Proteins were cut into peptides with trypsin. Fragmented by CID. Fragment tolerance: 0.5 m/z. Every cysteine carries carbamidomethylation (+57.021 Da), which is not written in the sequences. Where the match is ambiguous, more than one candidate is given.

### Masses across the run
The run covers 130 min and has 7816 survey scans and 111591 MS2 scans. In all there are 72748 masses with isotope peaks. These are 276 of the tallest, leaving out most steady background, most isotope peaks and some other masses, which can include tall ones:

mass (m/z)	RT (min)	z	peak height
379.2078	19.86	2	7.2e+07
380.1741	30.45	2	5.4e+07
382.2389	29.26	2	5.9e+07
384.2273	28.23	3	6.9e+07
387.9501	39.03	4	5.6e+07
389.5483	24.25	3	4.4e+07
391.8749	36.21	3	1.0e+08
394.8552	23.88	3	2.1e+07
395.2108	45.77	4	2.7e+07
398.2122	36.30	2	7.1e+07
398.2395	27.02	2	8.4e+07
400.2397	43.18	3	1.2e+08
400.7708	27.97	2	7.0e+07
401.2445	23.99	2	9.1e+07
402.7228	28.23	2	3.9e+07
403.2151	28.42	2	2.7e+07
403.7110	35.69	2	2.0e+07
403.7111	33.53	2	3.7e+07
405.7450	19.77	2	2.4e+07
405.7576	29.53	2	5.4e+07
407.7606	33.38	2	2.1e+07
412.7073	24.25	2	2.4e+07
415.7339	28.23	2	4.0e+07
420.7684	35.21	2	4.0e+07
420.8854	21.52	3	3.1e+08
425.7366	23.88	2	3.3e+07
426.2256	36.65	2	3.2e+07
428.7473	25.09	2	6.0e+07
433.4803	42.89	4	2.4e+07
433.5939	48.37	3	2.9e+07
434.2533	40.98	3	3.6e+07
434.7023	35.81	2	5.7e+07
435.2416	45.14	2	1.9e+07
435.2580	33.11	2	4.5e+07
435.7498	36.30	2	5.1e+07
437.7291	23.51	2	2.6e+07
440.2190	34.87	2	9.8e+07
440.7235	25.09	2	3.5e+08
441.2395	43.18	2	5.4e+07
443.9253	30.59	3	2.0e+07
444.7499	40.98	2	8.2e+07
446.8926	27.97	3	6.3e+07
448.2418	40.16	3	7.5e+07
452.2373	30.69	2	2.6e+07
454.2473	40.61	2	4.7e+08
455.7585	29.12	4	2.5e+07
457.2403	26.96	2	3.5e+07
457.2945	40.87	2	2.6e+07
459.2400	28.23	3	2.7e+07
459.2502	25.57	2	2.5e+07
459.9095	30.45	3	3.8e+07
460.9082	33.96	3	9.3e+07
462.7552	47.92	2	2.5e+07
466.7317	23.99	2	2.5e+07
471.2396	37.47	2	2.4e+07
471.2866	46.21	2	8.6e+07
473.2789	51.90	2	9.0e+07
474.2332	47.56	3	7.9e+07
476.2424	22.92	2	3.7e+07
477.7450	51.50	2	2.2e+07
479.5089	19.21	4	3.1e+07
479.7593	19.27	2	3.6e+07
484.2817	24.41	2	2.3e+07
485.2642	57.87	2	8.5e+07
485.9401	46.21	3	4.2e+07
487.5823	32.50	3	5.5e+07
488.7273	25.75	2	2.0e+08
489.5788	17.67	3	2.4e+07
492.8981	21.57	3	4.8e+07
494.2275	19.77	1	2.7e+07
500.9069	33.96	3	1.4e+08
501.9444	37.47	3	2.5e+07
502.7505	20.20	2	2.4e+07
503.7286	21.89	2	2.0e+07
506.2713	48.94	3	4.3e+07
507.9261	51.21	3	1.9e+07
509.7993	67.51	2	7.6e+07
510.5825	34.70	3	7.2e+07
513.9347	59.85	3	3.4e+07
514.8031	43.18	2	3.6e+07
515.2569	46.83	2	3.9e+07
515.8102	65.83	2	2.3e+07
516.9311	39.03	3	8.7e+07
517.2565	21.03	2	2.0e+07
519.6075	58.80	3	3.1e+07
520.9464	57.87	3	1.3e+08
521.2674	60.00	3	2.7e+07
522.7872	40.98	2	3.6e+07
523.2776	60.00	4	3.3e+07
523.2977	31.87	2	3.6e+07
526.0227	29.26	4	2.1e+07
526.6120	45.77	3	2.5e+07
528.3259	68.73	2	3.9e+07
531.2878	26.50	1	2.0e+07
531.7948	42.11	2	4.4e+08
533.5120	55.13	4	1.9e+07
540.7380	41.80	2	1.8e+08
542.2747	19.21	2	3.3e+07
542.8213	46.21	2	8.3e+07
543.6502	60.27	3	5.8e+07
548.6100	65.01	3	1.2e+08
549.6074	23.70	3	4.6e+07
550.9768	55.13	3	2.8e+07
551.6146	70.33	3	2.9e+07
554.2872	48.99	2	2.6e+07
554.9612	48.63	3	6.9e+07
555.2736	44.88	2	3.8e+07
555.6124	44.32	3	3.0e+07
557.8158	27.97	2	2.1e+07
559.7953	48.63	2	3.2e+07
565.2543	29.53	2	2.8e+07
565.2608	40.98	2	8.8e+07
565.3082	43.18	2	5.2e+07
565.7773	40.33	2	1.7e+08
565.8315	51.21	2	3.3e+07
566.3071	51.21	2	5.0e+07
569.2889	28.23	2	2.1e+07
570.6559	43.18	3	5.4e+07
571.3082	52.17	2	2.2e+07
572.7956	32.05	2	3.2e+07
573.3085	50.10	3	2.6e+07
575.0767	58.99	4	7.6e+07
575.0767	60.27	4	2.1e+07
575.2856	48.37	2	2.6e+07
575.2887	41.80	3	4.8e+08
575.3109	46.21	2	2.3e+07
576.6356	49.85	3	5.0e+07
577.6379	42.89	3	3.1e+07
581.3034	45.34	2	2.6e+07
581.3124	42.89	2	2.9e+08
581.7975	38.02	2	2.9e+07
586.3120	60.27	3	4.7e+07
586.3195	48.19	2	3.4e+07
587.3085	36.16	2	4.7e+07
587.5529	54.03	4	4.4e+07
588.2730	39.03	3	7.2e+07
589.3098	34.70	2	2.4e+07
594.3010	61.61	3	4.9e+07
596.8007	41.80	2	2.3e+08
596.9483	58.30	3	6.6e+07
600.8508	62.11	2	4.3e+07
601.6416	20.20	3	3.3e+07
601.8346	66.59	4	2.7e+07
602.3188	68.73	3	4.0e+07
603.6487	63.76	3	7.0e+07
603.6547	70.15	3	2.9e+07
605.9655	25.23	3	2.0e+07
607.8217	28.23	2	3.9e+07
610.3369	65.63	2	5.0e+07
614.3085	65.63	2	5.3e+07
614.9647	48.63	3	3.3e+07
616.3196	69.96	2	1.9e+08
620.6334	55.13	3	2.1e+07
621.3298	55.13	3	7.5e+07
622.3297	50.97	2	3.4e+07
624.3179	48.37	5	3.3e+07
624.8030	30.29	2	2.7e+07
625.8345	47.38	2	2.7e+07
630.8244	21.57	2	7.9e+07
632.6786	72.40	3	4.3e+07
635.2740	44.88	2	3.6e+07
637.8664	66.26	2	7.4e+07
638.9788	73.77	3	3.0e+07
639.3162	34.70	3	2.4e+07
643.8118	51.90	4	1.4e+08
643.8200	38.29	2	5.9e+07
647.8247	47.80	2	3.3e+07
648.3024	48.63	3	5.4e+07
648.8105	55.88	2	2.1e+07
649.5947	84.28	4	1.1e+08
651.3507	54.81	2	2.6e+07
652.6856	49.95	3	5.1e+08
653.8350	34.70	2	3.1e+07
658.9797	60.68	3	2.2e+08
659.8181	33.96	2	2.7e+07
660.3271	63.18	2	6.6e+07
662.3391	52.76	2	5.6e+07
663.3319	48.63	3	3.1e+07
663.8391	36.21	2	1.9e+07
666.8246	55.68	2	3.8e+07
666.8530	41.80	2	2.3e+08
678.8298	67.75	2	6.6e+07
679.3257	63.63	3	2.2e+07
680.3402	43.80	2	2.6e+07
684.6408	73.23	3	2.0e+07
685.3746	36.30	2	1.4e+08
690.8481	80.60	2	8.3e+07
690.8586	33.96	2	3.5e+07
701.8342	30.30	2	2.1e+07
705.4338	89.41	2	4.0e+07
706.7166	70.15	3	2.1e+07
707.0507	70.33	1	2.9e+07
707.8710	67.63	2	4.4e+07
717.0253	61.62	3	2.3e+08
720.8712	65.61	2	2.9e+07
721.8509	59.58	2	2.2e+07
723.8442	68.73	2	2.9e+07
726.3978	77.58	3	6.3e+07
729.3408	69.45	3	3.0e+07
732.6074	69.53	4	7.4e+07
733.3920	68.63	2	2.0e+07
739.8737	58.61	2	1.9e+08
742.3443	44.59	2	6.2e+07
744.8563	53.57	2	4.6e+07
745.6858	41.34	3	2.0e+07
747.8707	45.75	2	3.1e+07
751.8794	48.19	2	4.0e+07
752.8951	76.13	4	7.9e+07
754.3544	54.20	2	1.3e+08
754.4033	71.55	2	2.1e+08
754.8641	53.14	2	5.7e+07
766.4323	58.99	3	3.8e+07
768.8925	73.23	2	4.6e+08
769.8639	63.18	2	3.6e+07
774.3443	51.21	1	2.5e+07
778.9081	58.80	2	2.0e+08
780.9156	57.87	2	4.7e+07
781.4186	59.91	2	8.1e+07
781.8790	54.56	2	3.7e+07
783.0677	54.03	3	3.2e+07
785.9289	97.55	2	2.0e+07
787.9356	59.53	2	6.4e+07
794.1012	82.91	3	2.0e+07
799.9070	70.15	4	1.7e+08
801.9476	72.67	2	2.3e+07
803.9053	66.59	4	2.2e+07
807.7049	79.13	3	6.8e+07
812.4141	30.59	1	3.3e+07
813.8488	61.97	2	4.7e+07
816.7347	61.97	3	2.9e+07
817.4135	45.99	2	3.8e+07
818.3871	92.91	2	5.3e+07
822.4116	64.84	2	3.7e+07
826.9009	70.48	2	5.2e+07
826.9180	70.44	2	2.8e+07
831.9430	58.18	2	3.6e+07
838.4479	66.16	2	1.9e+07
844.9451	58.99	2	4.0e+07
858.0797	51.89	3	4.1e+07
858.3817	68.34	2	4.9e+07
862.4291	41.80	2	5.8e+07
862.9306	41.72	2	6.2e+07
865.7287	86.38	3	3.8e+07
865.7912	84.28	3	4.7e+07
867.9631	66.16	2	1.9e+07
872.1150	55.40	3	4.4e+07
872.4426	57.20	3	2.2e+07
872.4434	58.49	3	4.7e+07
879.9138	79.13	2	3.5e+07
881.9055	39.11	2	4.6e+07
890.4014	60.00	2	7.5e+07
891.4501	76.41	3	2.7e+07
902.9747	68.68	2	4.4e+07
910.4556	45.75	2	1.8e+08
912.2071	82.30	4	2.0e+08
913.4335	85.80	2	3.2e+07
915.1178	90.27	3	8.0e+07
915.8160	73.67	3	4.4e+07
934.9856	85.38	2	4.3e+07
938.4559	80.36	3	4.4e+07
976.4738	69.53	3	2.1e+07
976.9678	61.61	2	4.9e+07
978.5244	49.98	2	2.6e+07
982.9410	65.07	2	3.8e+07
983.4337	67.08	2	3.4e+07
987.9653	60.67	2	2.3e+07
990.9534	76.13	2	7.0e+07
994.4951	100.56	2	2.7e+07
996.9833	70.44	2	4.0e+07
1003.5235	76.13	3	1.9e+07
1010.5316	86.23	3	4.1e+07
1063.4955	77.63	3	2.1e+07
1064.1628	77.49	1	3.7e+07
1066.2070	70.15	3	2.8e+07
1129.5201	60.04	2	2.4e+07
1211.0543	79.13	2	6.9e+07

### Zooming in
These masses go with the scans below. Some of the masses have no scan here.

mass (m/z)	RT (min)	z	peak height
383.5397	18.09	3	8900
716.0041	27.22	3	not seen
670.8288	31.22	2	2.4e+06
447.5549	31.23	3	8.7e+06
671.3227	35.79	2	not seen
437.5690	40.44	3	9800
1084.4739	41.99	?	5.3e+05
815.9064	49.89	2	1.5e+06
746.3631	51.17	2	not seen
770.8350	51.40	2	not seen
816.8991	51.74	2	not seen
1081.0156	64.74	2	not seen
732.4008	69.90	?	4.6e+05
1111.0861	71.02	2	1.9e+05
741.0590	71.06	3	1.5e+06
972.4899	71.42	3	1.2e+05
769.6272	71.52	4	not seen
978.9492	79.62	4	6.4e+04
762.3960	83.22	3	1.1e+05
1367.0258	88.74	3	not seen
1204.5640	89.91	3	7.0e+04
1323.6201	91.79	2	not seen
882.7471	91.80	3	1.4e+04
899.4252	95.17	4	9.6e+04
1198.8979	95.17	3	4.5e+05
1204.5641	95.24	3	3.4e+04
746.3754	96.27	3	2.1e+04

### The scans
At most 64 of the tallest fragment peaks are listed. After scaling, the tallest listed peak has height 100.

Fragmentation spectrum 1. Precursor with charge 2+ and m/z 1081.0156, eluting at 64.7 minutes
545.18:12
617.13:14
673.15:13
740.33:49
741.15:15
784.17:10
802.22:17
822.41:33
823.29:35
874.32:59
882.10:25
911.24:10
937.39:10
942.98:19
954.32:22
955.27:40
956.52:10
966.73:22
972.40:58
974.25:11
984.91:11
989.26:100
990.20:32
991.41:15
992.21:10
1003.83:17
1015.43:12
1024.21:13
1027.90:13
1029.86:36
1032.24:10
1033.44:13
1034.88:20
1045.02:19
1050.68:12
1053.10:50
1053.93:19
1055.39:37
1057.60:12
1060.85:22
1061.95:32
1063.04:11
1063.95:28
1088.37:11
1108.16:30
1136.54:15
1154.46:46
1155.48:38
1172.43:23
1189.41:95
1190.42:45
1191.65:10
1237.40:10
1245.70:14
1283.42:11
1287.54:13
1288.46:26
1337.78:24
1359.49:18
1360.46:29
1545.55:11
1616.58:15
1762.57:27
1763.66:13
Proposed sequence: DITANTWAVTVDPCPSTNAK
Confidence: probable
Annotation:
617.13,y6
784.17,b7-H2O
802.22,b7
874.32,y8
954.32,b9-H2O
955.27,b9-NH3
972.40,b9
989.26,y9
990.20,y9 13C
1055.39,b10-H2O
1088.37,y10
1154.46,b11-H2O
1155.48,b11-H2O 13C
1172.43,b11
1189.41,y11
1190.42,y11 13C
1287.54,b12
1288.46,y12
1359.49,y13
1545.55,y14

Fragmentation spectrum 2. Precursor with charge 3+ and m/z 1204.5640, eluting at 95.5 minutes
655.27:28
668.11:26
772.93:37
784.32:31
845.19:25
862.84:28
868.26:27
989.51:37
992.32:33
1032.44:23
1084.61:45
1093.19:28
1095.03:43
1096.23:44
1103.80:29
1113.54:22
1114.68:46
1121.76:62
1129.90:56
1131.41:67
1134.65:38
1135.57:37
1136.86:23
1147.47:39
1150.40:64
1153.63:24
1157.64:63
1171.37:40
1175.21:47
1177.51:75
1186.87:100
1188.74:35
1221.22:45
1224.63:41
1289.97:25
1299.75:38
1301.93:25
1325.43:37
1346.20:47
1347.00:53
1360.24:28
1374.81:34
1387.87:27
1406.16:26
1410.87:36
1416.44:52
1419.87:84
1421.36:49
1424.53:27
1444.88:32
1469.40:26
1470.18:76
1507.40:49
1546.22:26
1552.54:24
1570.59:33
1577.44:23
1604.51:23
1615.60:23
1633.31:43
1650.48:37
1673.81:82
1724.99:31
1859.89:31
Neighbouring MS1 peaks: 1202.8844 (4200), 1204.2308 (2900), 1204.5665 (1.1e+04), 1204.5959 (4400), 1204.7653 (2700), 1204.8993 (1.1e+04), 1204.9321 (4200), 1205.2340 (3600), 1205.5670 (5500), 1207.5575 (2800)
Proposed sequence: AGAEGSSNVFSM(+15.99)FDQTQIQEFKEAFTVIDQNR selected as M+1
Confidence: possible
Annotation:
845.19,y7
862.84,y14²⁺ or y21-H2O³⁺
992.32,y8
1095.03,y28³⁺
1346.20,y22²⁺
1416.44,b14
1419.87,y23²⁺
1469.40,y24²⁺
1604.51,y27-H2O²⁺
1724.99,y14

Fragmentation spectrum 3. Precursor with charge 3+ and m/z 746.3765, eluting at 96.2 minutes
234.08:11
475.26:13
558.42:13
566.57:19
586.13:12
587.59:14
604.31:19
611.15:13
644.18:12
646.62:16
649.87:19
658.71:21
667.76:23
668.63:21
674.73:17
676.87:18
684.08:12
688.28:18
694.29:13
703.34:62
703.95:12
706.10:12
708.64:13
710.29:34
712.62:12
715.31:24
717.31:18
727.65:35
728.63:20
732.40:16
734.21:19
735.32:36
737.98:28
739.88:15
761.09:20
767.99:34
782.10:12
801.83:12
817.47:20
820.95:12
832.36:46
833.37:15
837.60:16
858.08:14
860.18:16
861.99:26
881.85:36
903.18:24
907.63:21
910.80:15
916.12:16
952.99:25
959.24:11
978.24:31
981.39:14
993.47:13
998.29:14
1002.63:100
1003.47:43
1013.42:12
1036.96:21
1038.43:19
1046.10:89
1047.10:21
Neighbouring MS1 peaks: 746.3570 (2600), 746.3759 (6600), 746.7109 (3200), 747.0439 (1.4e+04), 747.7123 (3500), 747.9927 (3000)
Proposed sequence: AMDFDRDVLSALAEVEQLSK
Confidence: probable
Annotation:
234.08,y2
475.26,y4
604.31,y5
611.15,b11²⁺
644.18,y12²⁺
667.76,b12²⁺
694.29,y13²⁺ or b13-H2O²⁺
703.34,y6
767.99,b14²⁺
817.47,b15²⁺
832.36,y7
833.37,y7 13C
881.85,b16²⁺
1002.63,b18²⁺
1046.10,b19²⁺

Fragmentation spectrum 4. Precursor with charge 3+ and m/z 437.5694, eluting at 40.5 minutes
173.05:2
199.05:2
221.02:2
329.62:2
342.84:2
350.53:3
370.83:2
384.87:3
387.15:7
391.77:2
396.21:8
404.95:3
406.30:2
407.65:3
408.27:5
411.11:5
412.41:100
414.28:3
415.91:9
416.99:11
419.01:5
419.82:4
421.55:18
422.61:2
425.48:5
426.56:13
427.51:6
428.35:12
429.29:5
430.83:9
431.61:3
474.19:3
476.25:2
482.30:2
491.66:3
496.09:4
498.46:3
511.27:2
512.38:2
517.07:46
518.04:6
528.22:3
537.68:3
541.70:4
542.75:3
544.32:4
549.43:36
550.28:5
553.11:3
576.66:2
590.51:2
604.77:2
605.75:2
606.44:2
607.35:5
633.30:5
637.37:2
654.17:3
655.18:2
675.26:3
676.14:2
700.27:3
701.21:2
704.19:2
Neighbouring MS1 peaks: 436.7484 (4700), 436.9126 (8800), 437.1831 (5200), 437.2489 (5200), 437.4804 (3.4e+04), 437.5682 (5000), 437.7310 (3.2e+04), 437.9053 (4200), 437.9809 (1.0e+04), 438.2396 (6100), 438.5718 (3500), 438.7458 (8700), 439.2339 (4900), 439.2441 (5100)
Proposed sequence: no reliable match

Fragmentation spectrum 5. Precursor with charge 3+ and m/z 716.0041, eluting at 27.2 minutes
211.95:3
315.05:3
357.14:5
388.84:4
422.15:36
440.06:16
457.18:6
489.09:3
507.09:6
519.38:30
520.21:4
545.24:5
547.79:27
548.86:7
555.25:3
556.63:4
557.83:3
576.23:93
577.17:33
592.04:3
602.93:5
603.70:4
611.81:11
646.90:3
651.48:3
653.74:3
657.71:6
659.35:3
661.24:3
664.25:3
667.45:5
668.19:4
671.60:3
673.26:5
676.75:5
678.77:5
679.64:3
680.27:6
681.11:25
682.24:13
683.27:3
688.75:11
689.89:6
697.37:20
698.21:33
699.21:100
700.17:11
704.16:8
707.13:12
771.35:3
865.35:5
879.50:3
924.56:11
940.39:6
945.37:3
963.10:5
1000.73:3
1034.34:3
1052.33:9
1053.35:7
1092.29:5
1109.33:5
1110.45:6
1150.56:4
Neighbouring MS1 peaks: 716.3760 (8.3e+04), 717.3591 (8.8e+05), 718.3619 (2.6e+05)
Proposed sequence: GAP(+15.99)GPDGNNGAQGPP(+15.99)GPQGVQGGK
Confidence: unlikely
Annotation:
519.38,y11²⁺
545.24,y6
547.79,y12²⁺
555.25,b13²⁺
611.81,y13²⁺
664.25,b8-H2O
673.26,y7
688.75,b16²⁺
879.50,b20²⁺
924.56,y20²⁺
940.39,y10
1052.33,b12
1053.35,b12 13C
1109.33,b13

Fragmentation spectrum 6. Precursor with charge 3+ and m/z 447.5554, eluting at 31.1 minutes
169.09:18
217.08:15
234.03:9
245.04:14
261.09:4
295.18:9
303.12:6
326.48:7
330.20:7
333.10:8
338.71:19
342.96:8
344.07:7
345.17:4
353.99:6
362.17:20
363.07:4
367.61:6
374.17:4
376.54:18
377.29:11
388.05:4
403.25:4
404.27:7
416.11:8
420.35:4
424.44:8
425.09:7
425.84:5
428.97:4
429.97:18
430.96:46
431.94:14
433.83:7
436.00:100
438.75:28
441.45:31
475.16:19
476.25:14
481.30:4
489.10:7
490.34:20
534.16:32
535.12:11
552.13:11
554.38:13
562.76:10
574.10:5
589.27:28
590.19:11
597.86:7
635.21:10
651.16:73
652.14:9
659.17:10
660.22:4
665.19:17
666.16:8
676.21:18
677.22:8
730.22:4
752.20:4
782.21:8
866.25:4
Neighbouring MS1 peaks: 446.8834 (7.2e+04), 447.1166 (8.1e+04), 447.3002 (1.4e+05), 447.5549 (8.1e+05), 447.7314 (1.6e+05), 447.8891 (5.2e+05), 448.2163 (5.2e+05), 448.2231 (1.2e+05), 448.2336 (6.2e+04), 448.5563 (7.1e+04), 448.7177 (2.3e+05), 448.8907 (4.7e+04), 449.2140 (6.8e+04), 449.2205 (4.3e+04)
Proposed sequence: KEFEMSNLQSK
Confidence: confident
Annotation:
217.08,y2-NH3
234.03,y2
295.18,y5²⁺
333.10,b5²⁺
338.71,y6²⁺
362.17,y3
363.07,y3 13C
367.61,b6-H2O²⁺
376.54,b6²⁺
388.05,b3-NH3
404.27,y7²⁺
433.83,b7²⁺
441.45,prec-H2O³⁺
475.16,y4
490.34,b8²⁺
534.16,b4
535.12,b4 13C
554.38,b9²⁺
589.27,y5
590.19,y5 13C
665.19,b5
666.16,b5 13C
676.21,y6
677.22,y6 13C
752.20,b6
866.25,b7

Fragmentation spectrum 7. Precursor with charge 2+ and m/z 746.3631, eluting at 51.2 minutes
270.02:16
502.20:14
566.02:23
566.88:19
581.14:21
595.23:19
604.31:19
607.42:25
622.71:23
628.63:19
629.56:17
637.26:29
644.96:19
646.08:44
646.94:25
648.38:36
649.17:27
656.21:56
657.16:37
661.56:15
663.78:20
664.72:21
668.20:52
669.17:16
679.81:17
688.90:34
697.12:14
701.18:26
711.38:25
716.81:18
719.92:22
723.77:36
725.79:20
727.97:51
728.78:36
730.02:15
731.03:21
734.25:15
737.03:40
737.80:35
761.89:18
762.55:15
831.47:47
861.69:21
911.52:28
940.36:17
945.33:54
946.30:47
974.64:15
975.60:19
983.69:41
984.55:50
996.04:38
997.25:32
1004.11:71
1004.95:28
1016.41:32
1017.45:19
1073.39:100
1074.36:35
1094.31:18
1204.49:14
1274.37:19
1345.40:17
Proposed sequence: LSSMGANYSSYLAK
Confidence: confident
Annotation:
270.02,b3-H2O
581.14,y5
646.08,y12²⁺
668.20,y6
669.17,y6 13C
737.03,prec-H2O²⁺
831.47,y7
945.33,y8
1016.41,y9
1017.45,y9 13C
1073.39,y10
1074.36,y10 13C
1204.49,y11
1274.37,b12
1345.40,b13

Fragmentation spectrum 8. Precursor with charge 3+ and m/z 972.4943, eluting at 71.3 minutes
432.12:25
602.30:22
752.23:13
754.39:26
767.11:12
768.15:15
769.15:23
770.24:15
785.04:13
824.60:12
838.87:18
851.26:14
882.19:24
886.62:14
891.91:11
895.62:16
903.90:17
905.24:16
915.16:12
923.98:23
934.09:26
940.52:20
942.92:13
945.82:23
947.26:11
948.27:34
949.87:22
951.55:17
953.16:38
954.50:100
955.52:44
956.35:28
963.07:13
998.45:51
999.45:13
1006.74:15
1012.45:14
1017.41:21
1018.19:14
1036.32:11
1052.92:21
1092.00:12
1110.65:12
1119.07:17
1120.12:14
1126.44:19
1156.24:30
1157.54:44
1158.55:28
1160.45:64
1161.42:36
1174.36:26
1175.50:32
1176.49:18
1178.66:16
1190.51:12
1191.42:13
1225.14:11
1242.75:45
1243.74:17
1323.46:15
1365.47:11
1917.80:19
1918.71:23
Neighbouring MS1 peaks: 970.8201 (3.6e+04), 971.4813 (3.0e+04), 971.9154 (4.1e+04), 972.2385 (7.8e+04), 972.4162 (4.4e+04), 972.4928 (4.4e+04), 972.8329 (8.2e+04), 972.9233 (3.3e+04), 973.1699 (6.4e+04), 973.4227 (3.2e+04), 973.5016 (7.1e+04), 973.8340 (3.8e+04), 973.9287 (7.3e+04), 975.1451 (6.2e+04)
Proposed sequence: GPSGEPGTAGAPGTAGP(+15.99)QGLLGAP(+15.99)GILGLP(+15.99)GSR
Confidence: unlikely
Annotation:
432.12,y4
602.30,y6
769.15,y16²⁺
838.87,b20²⁺
882.19,b11
886.62,b21-H2O²⁺
895.62,b21²⁺
923.98,b22²⁺
940.52,y20²⁺
998.45,y10
999.45,y10 13C
1017.41,y22²⁺
1036.32,b13
1052.92,y23²⁺
1092.00,b26-H2O²⁺
1126.44,y12
1157.54,b27²⁺
1190.51,b15-H2O
1242.75,b29²⁺
1917.80,b23
1918.71,b23 13C

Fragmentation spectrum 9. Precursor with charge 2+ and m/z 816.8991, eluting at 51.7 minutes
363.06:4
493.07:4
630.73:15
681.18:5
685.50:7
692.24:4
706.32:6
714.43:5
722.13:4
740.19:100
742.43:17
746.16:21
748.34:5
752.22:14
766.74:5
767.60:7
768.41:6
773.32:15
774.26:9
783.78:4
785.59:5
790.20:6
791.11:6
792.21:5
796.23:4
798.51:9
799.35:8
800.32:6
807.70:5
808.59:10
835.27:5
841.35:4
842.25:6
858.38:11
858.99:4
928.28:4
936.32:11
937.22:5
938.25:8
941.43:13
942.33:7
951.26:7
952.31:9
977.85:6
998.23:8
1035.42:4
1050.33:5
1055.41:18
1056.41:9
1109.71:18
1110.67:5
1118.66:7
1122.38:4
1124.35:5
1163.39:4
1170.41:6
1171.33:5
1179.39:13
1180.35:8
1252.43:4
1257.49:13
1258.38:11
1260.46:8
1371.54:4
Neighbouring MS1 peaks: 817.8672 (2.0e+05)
Proposed sequence: FNISN(+0.98)GGPAPEAITDK selected as M+1
Confidence: probable
Annotation:
363.06,y3
773.32,y7
774.26,y7 13C
841.35,b9-H2O
842.25,b9-NH3
938.25,b10-H2O
941.43,y9
942.33,y9 13C
1055.41,y11
1056.41,y11 13C
1170.41,y12
1252.43,b13-NH3
1257.49,y13
1258.38,y13 13C

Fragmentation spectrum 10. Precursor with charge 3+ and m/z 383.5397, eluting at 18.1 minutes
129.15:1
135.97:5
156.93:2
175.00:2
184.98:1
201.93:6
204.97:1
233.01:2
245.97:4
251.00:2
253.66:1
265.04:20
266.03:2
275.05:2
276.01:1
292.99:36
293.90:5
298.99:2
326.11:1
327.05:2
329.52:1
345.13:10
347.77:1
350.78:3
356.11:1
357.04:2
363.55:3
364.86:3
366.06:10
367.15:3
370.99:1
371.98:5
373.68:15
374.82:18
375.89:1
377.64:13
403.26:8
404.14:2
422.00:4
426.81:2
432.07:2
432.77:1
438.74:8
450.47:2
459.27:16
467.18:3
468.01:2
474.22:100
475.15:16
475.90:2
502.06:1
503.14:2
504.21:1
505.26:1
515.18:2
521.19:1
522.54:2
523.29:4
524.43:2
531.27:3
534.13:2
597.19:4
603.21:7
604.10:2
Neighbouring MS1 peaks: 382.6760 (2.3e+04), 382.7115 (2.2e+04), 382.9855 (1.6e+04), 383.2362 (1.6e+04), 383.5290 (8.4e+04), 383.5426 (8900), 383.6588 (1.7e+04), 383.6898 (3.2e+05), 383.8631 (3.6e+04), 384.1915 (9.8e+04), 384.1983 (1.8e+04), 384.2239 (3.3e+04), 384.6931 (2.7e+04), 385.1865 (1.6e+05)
Proposed sequence: CLESQKQKK
Confidence: probable
Annotation:
292.99,y7³⁺
373.68,b6²⁺ or y6²⁺
377.64,prec-H2O³⁺
438.74,y7²⁺
531.27,y4

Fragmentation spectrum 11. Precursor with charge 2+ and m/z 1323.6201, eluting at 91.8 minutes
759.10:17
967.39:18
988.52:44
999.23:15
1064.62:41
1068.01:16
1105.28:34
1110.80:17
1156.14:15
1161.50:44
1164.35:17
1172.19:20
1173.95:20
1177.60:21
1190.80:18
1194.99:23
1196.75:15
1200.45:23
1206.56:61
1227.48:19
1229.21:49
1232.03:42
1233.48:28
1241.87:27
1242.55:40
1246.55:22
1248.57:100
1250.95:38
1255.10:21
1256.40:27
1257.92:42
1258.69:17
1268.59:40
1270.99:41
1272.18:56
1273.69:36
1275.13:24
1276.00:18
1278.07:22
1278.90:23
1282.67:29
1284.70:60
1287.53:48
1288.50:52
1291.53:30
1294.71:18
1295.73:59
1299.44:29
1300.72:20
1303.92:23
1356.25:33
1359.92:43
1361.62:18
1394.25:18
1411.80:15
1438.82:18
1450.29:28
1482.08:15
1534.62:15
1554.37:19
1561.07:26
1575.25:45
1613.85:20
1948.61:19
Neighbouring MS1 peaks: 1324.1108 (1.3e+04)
Proposed sequence: FFAFWGQDLNTLTTPLECGGESR
Confidence: possible
Other candidates: VFSENMCGLSEDATMTKESAVIAR (unlikely)
Annotation (top candidate):
999.23,b8
1105.28,y10
1206.56,y11
1534.62,y14

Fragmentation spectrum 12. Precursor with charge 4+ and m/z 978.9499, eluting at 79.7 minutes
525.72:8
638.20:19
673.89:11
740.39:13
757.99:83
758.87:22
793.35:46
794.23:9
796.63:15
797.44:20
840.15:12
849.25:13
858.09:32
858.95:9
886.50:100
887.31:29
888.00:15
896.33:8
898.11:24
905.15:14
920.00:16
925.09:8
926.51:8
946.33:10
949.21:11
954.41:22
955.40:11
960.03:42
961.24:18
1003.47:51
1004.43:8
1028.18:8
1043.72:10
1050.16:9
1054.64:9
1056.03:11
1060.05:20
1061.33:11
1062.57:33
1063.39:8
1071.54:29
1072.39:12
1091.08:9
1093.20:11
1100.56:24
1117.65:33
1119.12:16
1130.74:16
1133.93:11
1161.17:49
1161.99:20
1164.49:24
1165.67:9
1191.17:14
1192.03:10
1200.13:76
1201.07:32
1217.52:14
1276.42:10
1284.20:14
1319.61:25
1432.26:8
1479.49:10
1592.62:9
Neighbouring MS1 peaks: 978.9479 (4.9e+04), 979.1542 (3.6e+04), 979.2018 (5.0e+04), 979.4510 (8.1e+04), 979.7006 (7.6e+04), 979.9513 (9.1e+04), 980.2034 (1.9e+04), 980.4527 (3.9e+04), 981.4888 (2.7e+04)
Proposed sequence: DASSYLMMEHVSGALSDLSFGEAPAAPQPSMSSEERK
Confidence: probable
Annotation:
525.72,y9²⁺
673.89,y12²⁺
740.39,b14²⁺ or a7
757.99,y14²⁺
793.35,y15²⁺
858.09,y16²⁺
886.50,y17²⁺
898.11,b17²⁺
954.41,b18²⁺
960.03,y18²⁺
1003.47,y19²⁺
1028.18,b9
1060.05,y20²⁺
1062.57,b20-H2O²⁺
1071.54,b20²⁺
1091.08,b21-H2O²⁺
1117.65,y21²⁺
1130.74,y32³⁺
1161.17,y22²⁺
1164.49,b22²⁺
1191.17,b23-H2O²⁺
1200.13,b23²⁺
1217.52,y23²⁺
1284.20,b25²⁺
1319.61,b26²⁺
1432.26,b28²⁺
1479.49,b14
1592.62,b15

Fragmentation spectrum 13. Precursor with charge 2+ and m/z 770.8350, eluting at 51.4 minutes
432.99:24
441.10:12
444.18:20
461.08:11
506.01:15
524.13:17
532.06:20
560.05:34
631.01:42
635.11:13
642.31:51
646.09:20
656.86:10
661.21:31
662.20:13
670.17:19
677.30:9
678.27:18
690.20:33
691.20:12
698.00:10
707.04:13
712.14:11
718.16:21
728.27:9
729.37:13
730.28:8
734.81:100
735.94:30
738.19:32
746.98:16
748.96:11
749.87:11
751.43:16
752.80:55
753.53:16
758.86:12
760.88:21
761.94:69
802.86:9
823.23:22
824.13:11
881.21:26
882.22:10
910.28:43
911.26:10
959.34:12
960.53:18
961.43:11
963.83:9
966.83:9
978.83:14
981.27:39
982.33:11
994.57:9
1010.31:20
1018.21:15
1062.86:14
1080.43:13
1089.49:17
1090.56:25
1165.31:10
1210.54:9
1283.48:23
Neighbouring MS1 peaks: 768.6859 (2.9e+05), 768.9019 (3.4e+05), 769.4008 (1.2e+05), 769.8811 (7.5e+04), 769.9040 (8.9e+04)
Proposed sequence: (-17.03)-QEGYVASSTEAEMR
Confidence: confident
Annotation:
432.99,a4
461.08,b4
506.01,y4
532.06,a5
560.05,b5
631.01,b6
635.11,y5
718.16,b7
761.94,prec-H2O²⁺
823.23,y7
824.13,y7 13C
910.28,y8
911.26,y8 13C
981.27,y9
982.33,y9 13C
1080.43,y10

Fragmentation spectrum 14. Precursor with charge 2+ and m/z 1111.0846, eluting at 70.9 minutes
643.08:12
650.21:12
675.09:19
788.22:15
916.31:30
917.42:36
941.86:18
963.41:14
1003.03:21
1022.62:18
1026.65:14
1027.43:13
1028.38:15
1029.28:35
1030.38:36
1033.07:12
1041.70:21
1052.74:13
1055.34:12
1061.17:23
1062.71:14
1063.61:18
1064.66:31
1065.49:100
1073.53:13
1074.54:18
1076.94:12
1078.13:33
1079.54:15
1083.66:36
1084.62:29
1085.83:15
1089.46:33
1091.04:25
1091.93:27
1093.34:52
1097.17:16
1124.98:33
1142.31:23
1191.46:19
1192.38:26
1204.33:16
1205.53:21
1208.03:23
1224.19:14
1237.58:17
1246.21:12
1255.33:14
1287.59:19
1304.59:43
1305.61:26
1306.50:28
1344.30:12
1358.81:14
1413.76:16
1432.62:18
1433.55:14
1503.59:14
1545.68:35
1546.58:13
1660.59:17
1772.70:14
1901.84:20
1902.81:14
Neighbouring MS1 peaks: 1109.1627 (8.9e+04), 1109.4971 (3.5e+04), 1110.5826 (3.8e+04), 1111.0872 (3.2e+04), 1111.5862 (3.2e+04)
Proposed sequence: GHLDNISNNLLIGAINIEN(+0.98)GK selected as M+1
Confidence: possible
Annotation:
650.21,b6
675.09,y6
788.22,y7
916.31,y9
1029.28,y10
1061.17,b10-NH3
1078.13,b10
1142.31,y11
1191.46,b11
1237.58,y12-H2O
1255.33,y12
1287.59,b12-NH3
1304.59,b12
1305.61,b12 13C
1432.62,b14
1433.55,b14 13C
1545.68,b15
1546.58,b15 13C
1772.70,b17
1901.84,b18
1902.81,b18 13C

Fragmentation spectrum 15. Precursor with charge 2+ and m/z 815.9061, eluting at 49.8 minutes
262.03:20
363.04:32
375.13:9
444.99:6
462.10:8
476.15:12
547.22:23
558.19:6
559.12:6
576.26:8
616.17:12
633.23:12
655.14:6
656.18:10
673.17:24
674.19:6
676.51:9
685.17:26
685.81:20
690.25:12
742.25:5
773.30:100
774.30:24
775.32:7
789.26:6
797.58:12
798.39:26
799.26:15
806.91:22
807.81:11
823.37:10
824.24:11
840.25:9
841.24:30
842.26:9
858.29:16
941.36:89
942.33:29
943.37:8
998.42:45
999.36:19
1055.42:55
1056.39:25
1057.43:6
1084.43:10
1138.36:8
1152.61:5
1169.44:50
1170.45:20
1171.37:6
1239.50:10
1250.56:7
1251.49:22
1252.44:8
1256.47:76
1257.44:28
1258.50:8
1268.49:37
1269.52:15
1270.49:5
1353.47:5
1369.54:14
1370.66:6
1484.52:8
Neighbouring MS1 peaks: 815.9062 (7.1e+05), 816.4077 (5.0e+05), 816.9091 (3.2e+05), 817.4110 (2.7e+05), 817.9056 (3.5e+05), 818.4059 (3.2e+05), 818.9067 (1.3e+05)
Proposed sequence: FNISNGGPAPEAITDK
Confidence: confident
Annotation:
262.03,b2 or y2
363.04,y3
375.13,b3
444.99,b4-NH3
462.10,b4
476.15,y4
547.22,y5
558.19,b5-H2O
576.26,b5
616.17,b6-NH3
633.23,b6
673.17,b7-NH3
674.19,b7-NH3 13C
685.17,y14²⁺
690.25,b7
742.25,y15²⁺
773.30,y7
774.30,y7 13C
806.91,prec-H2O²⁺
840.25,b9-H2O
841.24,b9-NH3
842.26,b9-NH3 13C
858.29,b9
941.36,y9
942.33,y9 13C
998.42,y10
999.36,y10 13C
1055.42,y11
1056.39,y11 13C
1084.43,b11
1138.36,b12-NH3
1169.44,y12
1170.45,y12 13C
1239.50,y13-NH3
1250.56,b13-H2O
1251.49,b13-NH3
1252.44,b13-NH3 13C
1256.47,y13
1257.44,y13 13C
1268.49,b13
1269.52,b13 13C
1369.54,y14 or b14
1484.52,b15

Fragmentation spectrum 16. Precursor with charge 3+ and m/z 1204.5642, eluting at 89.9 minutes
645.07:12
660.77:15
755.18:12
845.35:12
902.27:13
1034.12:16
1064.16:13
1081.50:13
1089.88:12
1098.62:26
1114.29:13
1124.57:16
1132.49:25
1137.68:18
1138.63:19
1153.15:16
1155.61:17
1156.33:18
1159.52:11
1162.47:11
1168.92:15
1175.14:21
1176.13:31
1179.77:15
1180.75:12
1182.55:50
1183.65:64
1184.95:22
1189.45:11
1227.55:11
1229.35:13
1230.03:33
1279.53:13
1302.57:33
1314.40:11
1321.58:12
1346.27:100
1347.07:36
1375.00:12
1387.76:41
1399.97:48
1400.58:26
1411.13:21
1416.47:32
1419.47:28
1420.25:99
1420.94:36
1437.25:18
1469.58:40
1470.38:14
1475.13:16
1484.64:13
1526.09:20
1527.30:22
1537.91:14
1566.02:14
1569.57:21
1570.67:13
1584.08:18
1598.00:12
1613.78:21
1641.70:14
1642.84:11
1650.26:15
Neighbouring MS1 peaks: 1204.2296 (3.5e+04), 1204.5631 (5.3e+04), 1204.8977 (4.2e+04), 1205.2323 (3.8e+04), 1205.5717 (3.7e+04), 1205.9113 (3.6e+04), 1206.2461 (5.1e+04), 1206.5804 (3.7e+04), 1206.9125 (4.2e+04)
Proposed sequence: AGAEGSSNVFSM(+15.99)FDQTQIQEFKEAFTVIDQNR selected as M+1
Confidence: likely
Annotation:
845.35,y7
1034.12,y17²⁺
1155.61,y19²⁺
1229.35,y20²⁺
1302.57,y21²⁺
1346.27,y22²⁺
1416.47,b14
1469.58,y24²⁺
1526.09,y25²⁺
1598.00,b29²⁺
1641.70,y28²⁺

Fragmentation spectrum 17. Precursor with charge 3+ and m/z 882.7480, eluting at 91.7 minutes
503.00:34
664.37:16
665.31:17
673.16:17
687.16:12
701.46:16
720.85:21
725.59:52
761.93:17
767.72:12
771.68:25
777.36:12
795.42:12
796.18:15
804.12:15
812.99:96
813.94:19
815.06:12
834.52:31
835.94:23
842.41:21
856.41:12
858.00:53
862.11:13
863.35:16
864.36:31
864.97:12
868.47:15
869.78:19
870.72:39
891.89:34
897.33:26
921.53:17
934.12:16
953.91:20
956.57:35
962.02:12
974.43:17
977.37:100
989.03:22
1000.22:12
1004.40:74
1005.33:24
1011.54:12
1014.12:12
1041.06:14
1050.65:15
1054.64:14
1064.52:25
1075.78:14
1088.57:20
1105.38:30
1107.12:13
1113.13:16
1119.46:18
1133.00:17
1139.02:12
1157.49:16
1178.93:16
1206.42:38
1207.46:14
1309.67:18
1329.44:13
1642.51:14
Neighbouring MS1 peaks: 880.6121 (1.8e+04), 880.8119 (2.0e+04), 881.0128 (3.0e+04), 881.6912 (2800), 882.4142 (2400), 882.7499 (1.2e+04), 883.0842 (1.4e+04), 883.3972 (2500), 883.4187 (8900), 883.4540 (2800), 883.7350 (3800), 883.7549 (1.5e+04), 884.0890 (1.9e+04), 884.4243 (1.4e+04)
Proposed sequence: FFAFWGQDLNTLTTPLECGGESR
Confidence: probable
Annotation:
503.00,y9²⁺
664.37,b11²⁺
665.31,y6
720.85,b12²⁺
767.72,y14²⁺
771.68,b13²⁺
812.99,b14-H2O²⁺
870.72,b15²⁺
974.43,y18²⁺
1004.40,y9
1005.33,y9 13C
1105.38,y10
1119.46,b20-H2O²⁺
1206.42,y11
1207.46,y11 13C
1642.51,b14

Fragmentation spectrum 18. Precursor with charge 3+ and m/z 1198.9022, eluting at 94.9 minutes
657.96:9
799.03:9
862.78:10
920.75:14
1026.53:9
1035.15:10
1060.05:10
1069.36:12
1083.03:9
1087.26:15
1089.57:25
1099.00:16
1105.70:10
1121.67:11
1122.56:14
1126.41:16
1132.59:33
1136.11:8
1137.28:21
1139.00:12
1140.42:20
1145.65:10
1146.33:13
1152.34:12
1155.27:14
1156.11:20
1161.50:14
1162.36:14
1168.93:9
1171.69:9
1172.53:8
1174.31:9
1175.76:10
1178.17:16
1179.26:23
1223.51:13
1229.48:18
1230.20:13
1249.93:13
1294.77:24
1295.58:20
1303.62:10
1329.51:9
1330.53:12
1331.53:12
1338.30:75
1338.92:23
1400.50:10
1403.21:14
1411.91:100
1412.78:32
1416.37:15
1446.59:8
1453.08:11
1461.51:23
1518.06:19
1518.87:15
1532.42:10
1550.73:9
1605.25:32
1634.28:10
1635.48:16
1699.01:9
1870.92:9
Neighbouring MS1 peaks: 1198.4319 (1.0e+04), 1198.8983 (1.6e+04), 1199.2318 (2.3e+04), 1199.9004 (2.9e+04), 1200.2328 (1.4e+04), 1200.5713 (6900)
Proposed sequence: AGAEGSSNVFSMFDQTQIQEFKEAFTVIDQNR
Confidence: probable
Annotation:
799.03,y13²⁺
1132.59,y29³⁺
1229.48,y20²⁺
1294.77,y21²⁺
1303.62,y11-NH3
1338.30,y22²⁺
1400.50,b14
1411.91,y23²⁺
1461.51,y24²⁺
1532.42,b28²⁺
1605.25,y27²⁺
1870.92,b18

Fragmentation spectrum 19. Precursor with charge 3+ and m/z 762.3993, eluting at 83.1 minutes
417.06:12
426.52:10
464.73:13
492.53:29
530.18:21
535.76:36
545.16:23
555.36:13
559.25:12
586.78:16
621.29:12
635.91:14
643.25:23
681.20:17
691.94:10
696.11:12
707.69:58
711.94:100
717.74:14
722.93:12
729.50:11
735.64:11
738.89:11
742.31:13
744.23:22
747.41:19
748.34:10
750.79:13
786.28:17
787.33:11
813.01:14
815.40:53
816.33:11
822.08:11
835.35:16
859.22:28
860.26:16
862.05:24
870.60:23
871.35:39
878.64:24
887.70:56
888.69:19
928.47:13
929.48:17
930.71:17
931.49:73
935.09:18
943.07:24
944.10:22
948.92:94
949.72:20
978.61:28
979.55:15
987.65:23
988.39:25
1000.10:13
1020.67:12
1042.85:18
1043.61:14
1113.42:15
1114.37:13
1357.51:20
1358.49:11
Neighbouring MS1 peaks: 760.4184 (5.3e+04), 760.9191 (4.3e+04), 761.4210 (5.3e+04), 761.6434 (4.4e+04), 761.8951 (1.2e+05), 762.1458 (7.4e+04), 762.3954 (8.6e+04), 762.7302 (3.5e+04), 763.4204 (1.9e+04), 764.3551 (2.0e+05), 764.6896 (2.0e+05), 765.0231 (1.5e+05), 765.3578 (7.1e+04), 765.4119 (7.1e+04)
Proposed sequence: VGIGAFPTEQIN(+0.98)EIGDLLQNR
Confidence: probable
Other candidates: VGIGAFPTEQ(+0.98)INEIGDLLQNR (unlikely)
Annotation (top candidate):
417.06,y3
464.73,y8²⁺
530.18,y4
545.16,b6
586.78,y10²⁺
643.25,y5
707.69,y12²⁺
815.40,y7
816.33,y7 13C
822.08,b16²⁺ or y14²⁺
871.35,y15²⁺
928.47,y8
935.09,b18²⁺
1113.42,b11
1357.51,b13
1358.49,b13 13C

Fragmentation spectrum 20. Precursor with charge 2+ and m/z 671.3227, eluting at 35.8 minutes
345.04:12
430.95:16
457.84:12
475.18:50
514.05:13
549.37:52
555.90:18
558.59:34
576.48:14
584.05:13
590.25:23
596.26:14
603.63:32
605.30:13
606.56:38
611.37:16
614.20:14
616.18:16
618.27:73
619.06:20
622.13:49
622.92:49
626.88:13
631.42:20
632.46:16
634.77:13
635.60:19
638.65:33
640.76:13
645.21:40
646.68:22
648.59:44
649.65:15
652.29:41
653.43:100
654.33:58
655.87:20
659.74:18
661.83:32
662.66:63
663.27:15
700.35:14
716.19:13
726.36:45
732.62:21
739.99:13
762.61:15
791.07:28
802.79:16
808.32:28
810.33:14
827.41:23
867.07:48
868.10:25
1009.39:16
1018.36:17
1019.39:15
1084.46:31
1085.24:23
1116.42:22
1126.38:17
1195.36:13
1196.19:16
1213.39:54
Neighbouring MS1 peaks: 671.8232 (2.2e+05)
Proposed sequence: KEFEMSN(+0.98)LQSK
Confidence: probable
Annotation:
475.18,y4
590.25,y5
808.32,y7
1084.46,y9
1195.36,b10
1213.39,y10

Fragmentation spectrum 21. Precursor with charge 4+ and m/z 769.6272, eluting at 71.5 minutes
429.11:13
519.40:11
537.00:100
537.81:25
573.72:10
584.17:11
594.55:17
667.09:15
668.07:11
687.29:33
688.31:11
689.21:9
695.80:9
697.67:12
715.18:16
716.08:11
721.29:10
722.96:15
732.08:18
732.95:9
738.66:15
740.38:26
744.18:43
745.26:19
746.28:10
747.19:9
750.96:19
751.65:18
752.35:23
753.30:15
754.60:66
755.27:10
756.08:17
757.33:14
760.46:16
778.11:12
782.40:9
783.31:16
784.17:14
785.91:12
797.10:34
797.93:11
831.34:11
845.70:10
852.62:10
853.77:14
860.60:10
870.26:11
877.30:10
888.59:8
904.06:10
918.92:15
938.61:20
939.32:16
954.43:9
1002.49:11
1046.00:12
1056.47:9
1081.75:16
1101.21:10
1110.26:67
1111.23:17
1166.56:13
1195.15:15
Proposed sequence: VTGLVEGNEYEFHVMAENAAGIGPASGISR
Confidence: probable
Annotation:
519.40,y5
687.29,y7
688.31,y7 13C
744.18,y8
745.26,y8 13C
751.65,y16²⁺
752.35,b8-H2O
753.30,b8-H2O 13C
1046.00,b19²⁺
1056.47,y12
1081.75,b20²⁺
1110.26,b21²⁺
1166.56,b22²⁺
1195.15,b23²⁺

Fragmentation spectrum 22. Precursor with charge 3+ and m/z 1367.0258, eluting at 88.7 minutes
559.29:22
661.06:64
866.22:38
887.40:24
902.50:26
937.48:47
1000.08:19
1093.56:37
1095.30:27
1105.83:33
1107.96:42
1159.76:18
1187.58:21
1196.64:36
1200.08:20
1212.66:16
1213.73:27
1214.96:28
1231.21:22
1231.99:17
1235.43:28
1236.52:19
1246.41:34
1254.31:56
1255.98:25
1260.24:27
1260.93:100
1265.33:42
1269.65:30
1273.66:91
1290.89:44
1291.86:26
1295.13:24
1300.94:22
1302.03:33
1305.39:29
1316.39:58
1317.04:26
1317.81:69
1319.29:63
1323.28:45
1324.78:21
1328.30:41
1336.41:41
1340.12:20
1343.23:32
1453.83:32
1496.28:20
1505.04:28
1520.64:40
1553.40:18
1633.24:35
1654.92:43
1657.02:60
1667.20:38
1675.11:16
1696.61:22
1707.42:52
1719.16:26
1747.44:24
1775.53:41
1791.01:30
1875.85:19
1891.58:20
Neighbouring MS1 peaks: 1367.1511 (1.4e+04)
Proposed sequence: LLYECNPVAYIIEQAGGMATTGTQPVLDVKPESIHQR
Confidence: probable
Annotation:
661.06,b5-H2O or y11²⁺
866.22,y7
902.50,y16²⁺
1093.56,y9
1260.93,y24²⁺
1317.04,y25-NH3²⁺ or y25-H2O²⁺
1336.41,b11
1340.12,b25²⁺
1520.64,y28²⁺
1553.40,b29²⁺
1791.01,y33²⁺
1891.58,b17

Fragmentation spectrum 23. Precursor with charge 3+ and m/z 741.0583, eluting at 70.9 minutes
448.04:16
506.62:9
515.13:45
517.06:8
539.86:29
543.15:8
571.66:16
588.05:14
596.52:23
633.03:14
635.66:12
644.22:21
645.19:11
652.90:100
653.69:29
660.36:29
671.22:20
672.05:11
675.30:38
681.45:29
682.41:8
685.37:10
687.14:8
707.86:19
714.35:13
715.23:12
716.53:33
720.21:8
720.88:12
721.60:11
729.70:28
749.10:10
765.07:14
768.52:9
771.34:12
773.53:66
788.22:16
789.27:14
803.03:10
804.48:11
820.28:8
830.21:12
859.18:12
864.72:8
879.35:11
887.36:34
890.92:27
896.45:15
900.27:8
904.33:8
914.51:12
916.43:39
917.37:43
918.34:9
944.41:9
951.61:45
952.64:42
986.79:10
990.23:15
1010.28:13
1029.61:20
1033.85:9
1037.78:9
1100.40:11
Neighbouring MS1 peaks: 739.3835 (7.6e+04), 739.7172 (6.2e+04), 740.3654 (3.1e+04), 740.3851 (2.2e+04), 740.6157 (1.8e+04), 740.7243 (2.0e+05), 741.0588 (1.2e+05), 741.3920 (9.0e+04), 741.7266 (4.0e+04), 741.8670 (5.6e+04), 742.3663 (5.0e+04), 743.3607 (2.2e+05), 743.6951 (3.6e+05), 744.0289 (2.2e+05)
Proposed sequence: GHLDNISNNLLIGAINIEN(+0.98)GK selected as M+1
Confidence: probable
Annotation:
448.04,y4
515.13,y10²⁺
539.86,b10²⁺
543.15,y5-H2O
596.52,b11²⁺
652.90,b12²⁺
675.30,y6
681.45,b13²⁺
685.37,y13²⁺
773.53,b15²⁺
788.22,y7
887.36,b17²⁺
916.43,y9
951.61,b18²⁺
1029.61,y10
1037.78,b20²⁺

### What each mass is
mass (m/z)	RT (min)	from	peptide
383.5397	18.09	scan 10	CLESQKQKK
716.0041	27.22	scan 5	GAP(+15.99)GPDGNNGAQGPP(+15.99)GPQGVQGGK (only a guess)
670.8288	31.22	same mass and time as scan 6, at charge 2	KEFEMSNLQSK
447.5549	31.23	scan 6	KEFEMSNLQSK
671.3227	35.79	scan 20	KEFEMSN(+0.98)LQSK
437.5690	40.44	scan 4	unlabelled
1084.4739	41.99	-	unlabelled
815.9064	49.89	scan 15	FNISNGGPAPEAITDK
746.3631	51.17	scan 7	LSSMGANYSSYLAK
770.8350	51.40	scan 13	(-17.03)-QEGYVASSTEAEMR
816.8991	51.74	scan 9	FNISN(+0.98)GGPAPEAITDK selected as M+1
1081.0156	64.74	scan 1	DITANTWAVTVDPCPSTNAK
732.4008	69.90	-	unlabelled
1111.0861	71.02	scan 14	GHLDNISNNLLIGAINIEN(+0.98)GK selected as M+1 (uncertain)
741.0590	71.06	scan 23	GHLDNISNNLLIGAINIEN(+0.98)GK selected as M+1
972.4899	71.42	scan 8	GPSGEPGTAGAPGTAGP(+15.99)QGLLGAP(+15.99)GILGLP(+15.99)GSR (only a guess)
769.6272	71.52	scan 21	VTGLVEGNEYEFHVMAENAAGIGPASGISR
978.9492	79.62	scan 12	DASSYLMMEHVSGALSDLSFGEAPAAPQPSMSSEERK
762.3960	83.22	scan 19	VGIGAFPTEQIN(+0.98)EIGDLLQNR (site uncertain)
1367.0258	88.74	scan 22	LLYECNPVAYIIEQAGGMATTGTQPVLDVKPESIHQR
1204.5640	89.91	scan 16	AGAEGSSNVFSM(+15.99)FDQTQIQEFKEAFTVIDQNR selected as M+1 (uncertain)
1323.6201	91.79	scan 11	FFAFWGQDLNTLTTPLECGGESR (uncertain)
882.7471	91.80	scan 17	FFAFWGQDLNTLTTPLECGGESR
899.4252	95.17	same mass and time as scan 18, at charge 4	AGAEGSSNVFSMFDQTQIQEFKEAFTVIDQNR
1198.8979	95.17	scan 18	AGAEGSSNVFSMFDQTQIQEFKEAFTVIDQNR
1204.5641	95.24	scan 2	AGAEGSSNVFSM(+15.99)FDQTQIQEFKEAFTVIDQNR selected as M+1 (uncertain)
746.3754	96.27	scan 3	AMDFDRDVLSALAEVEQLSK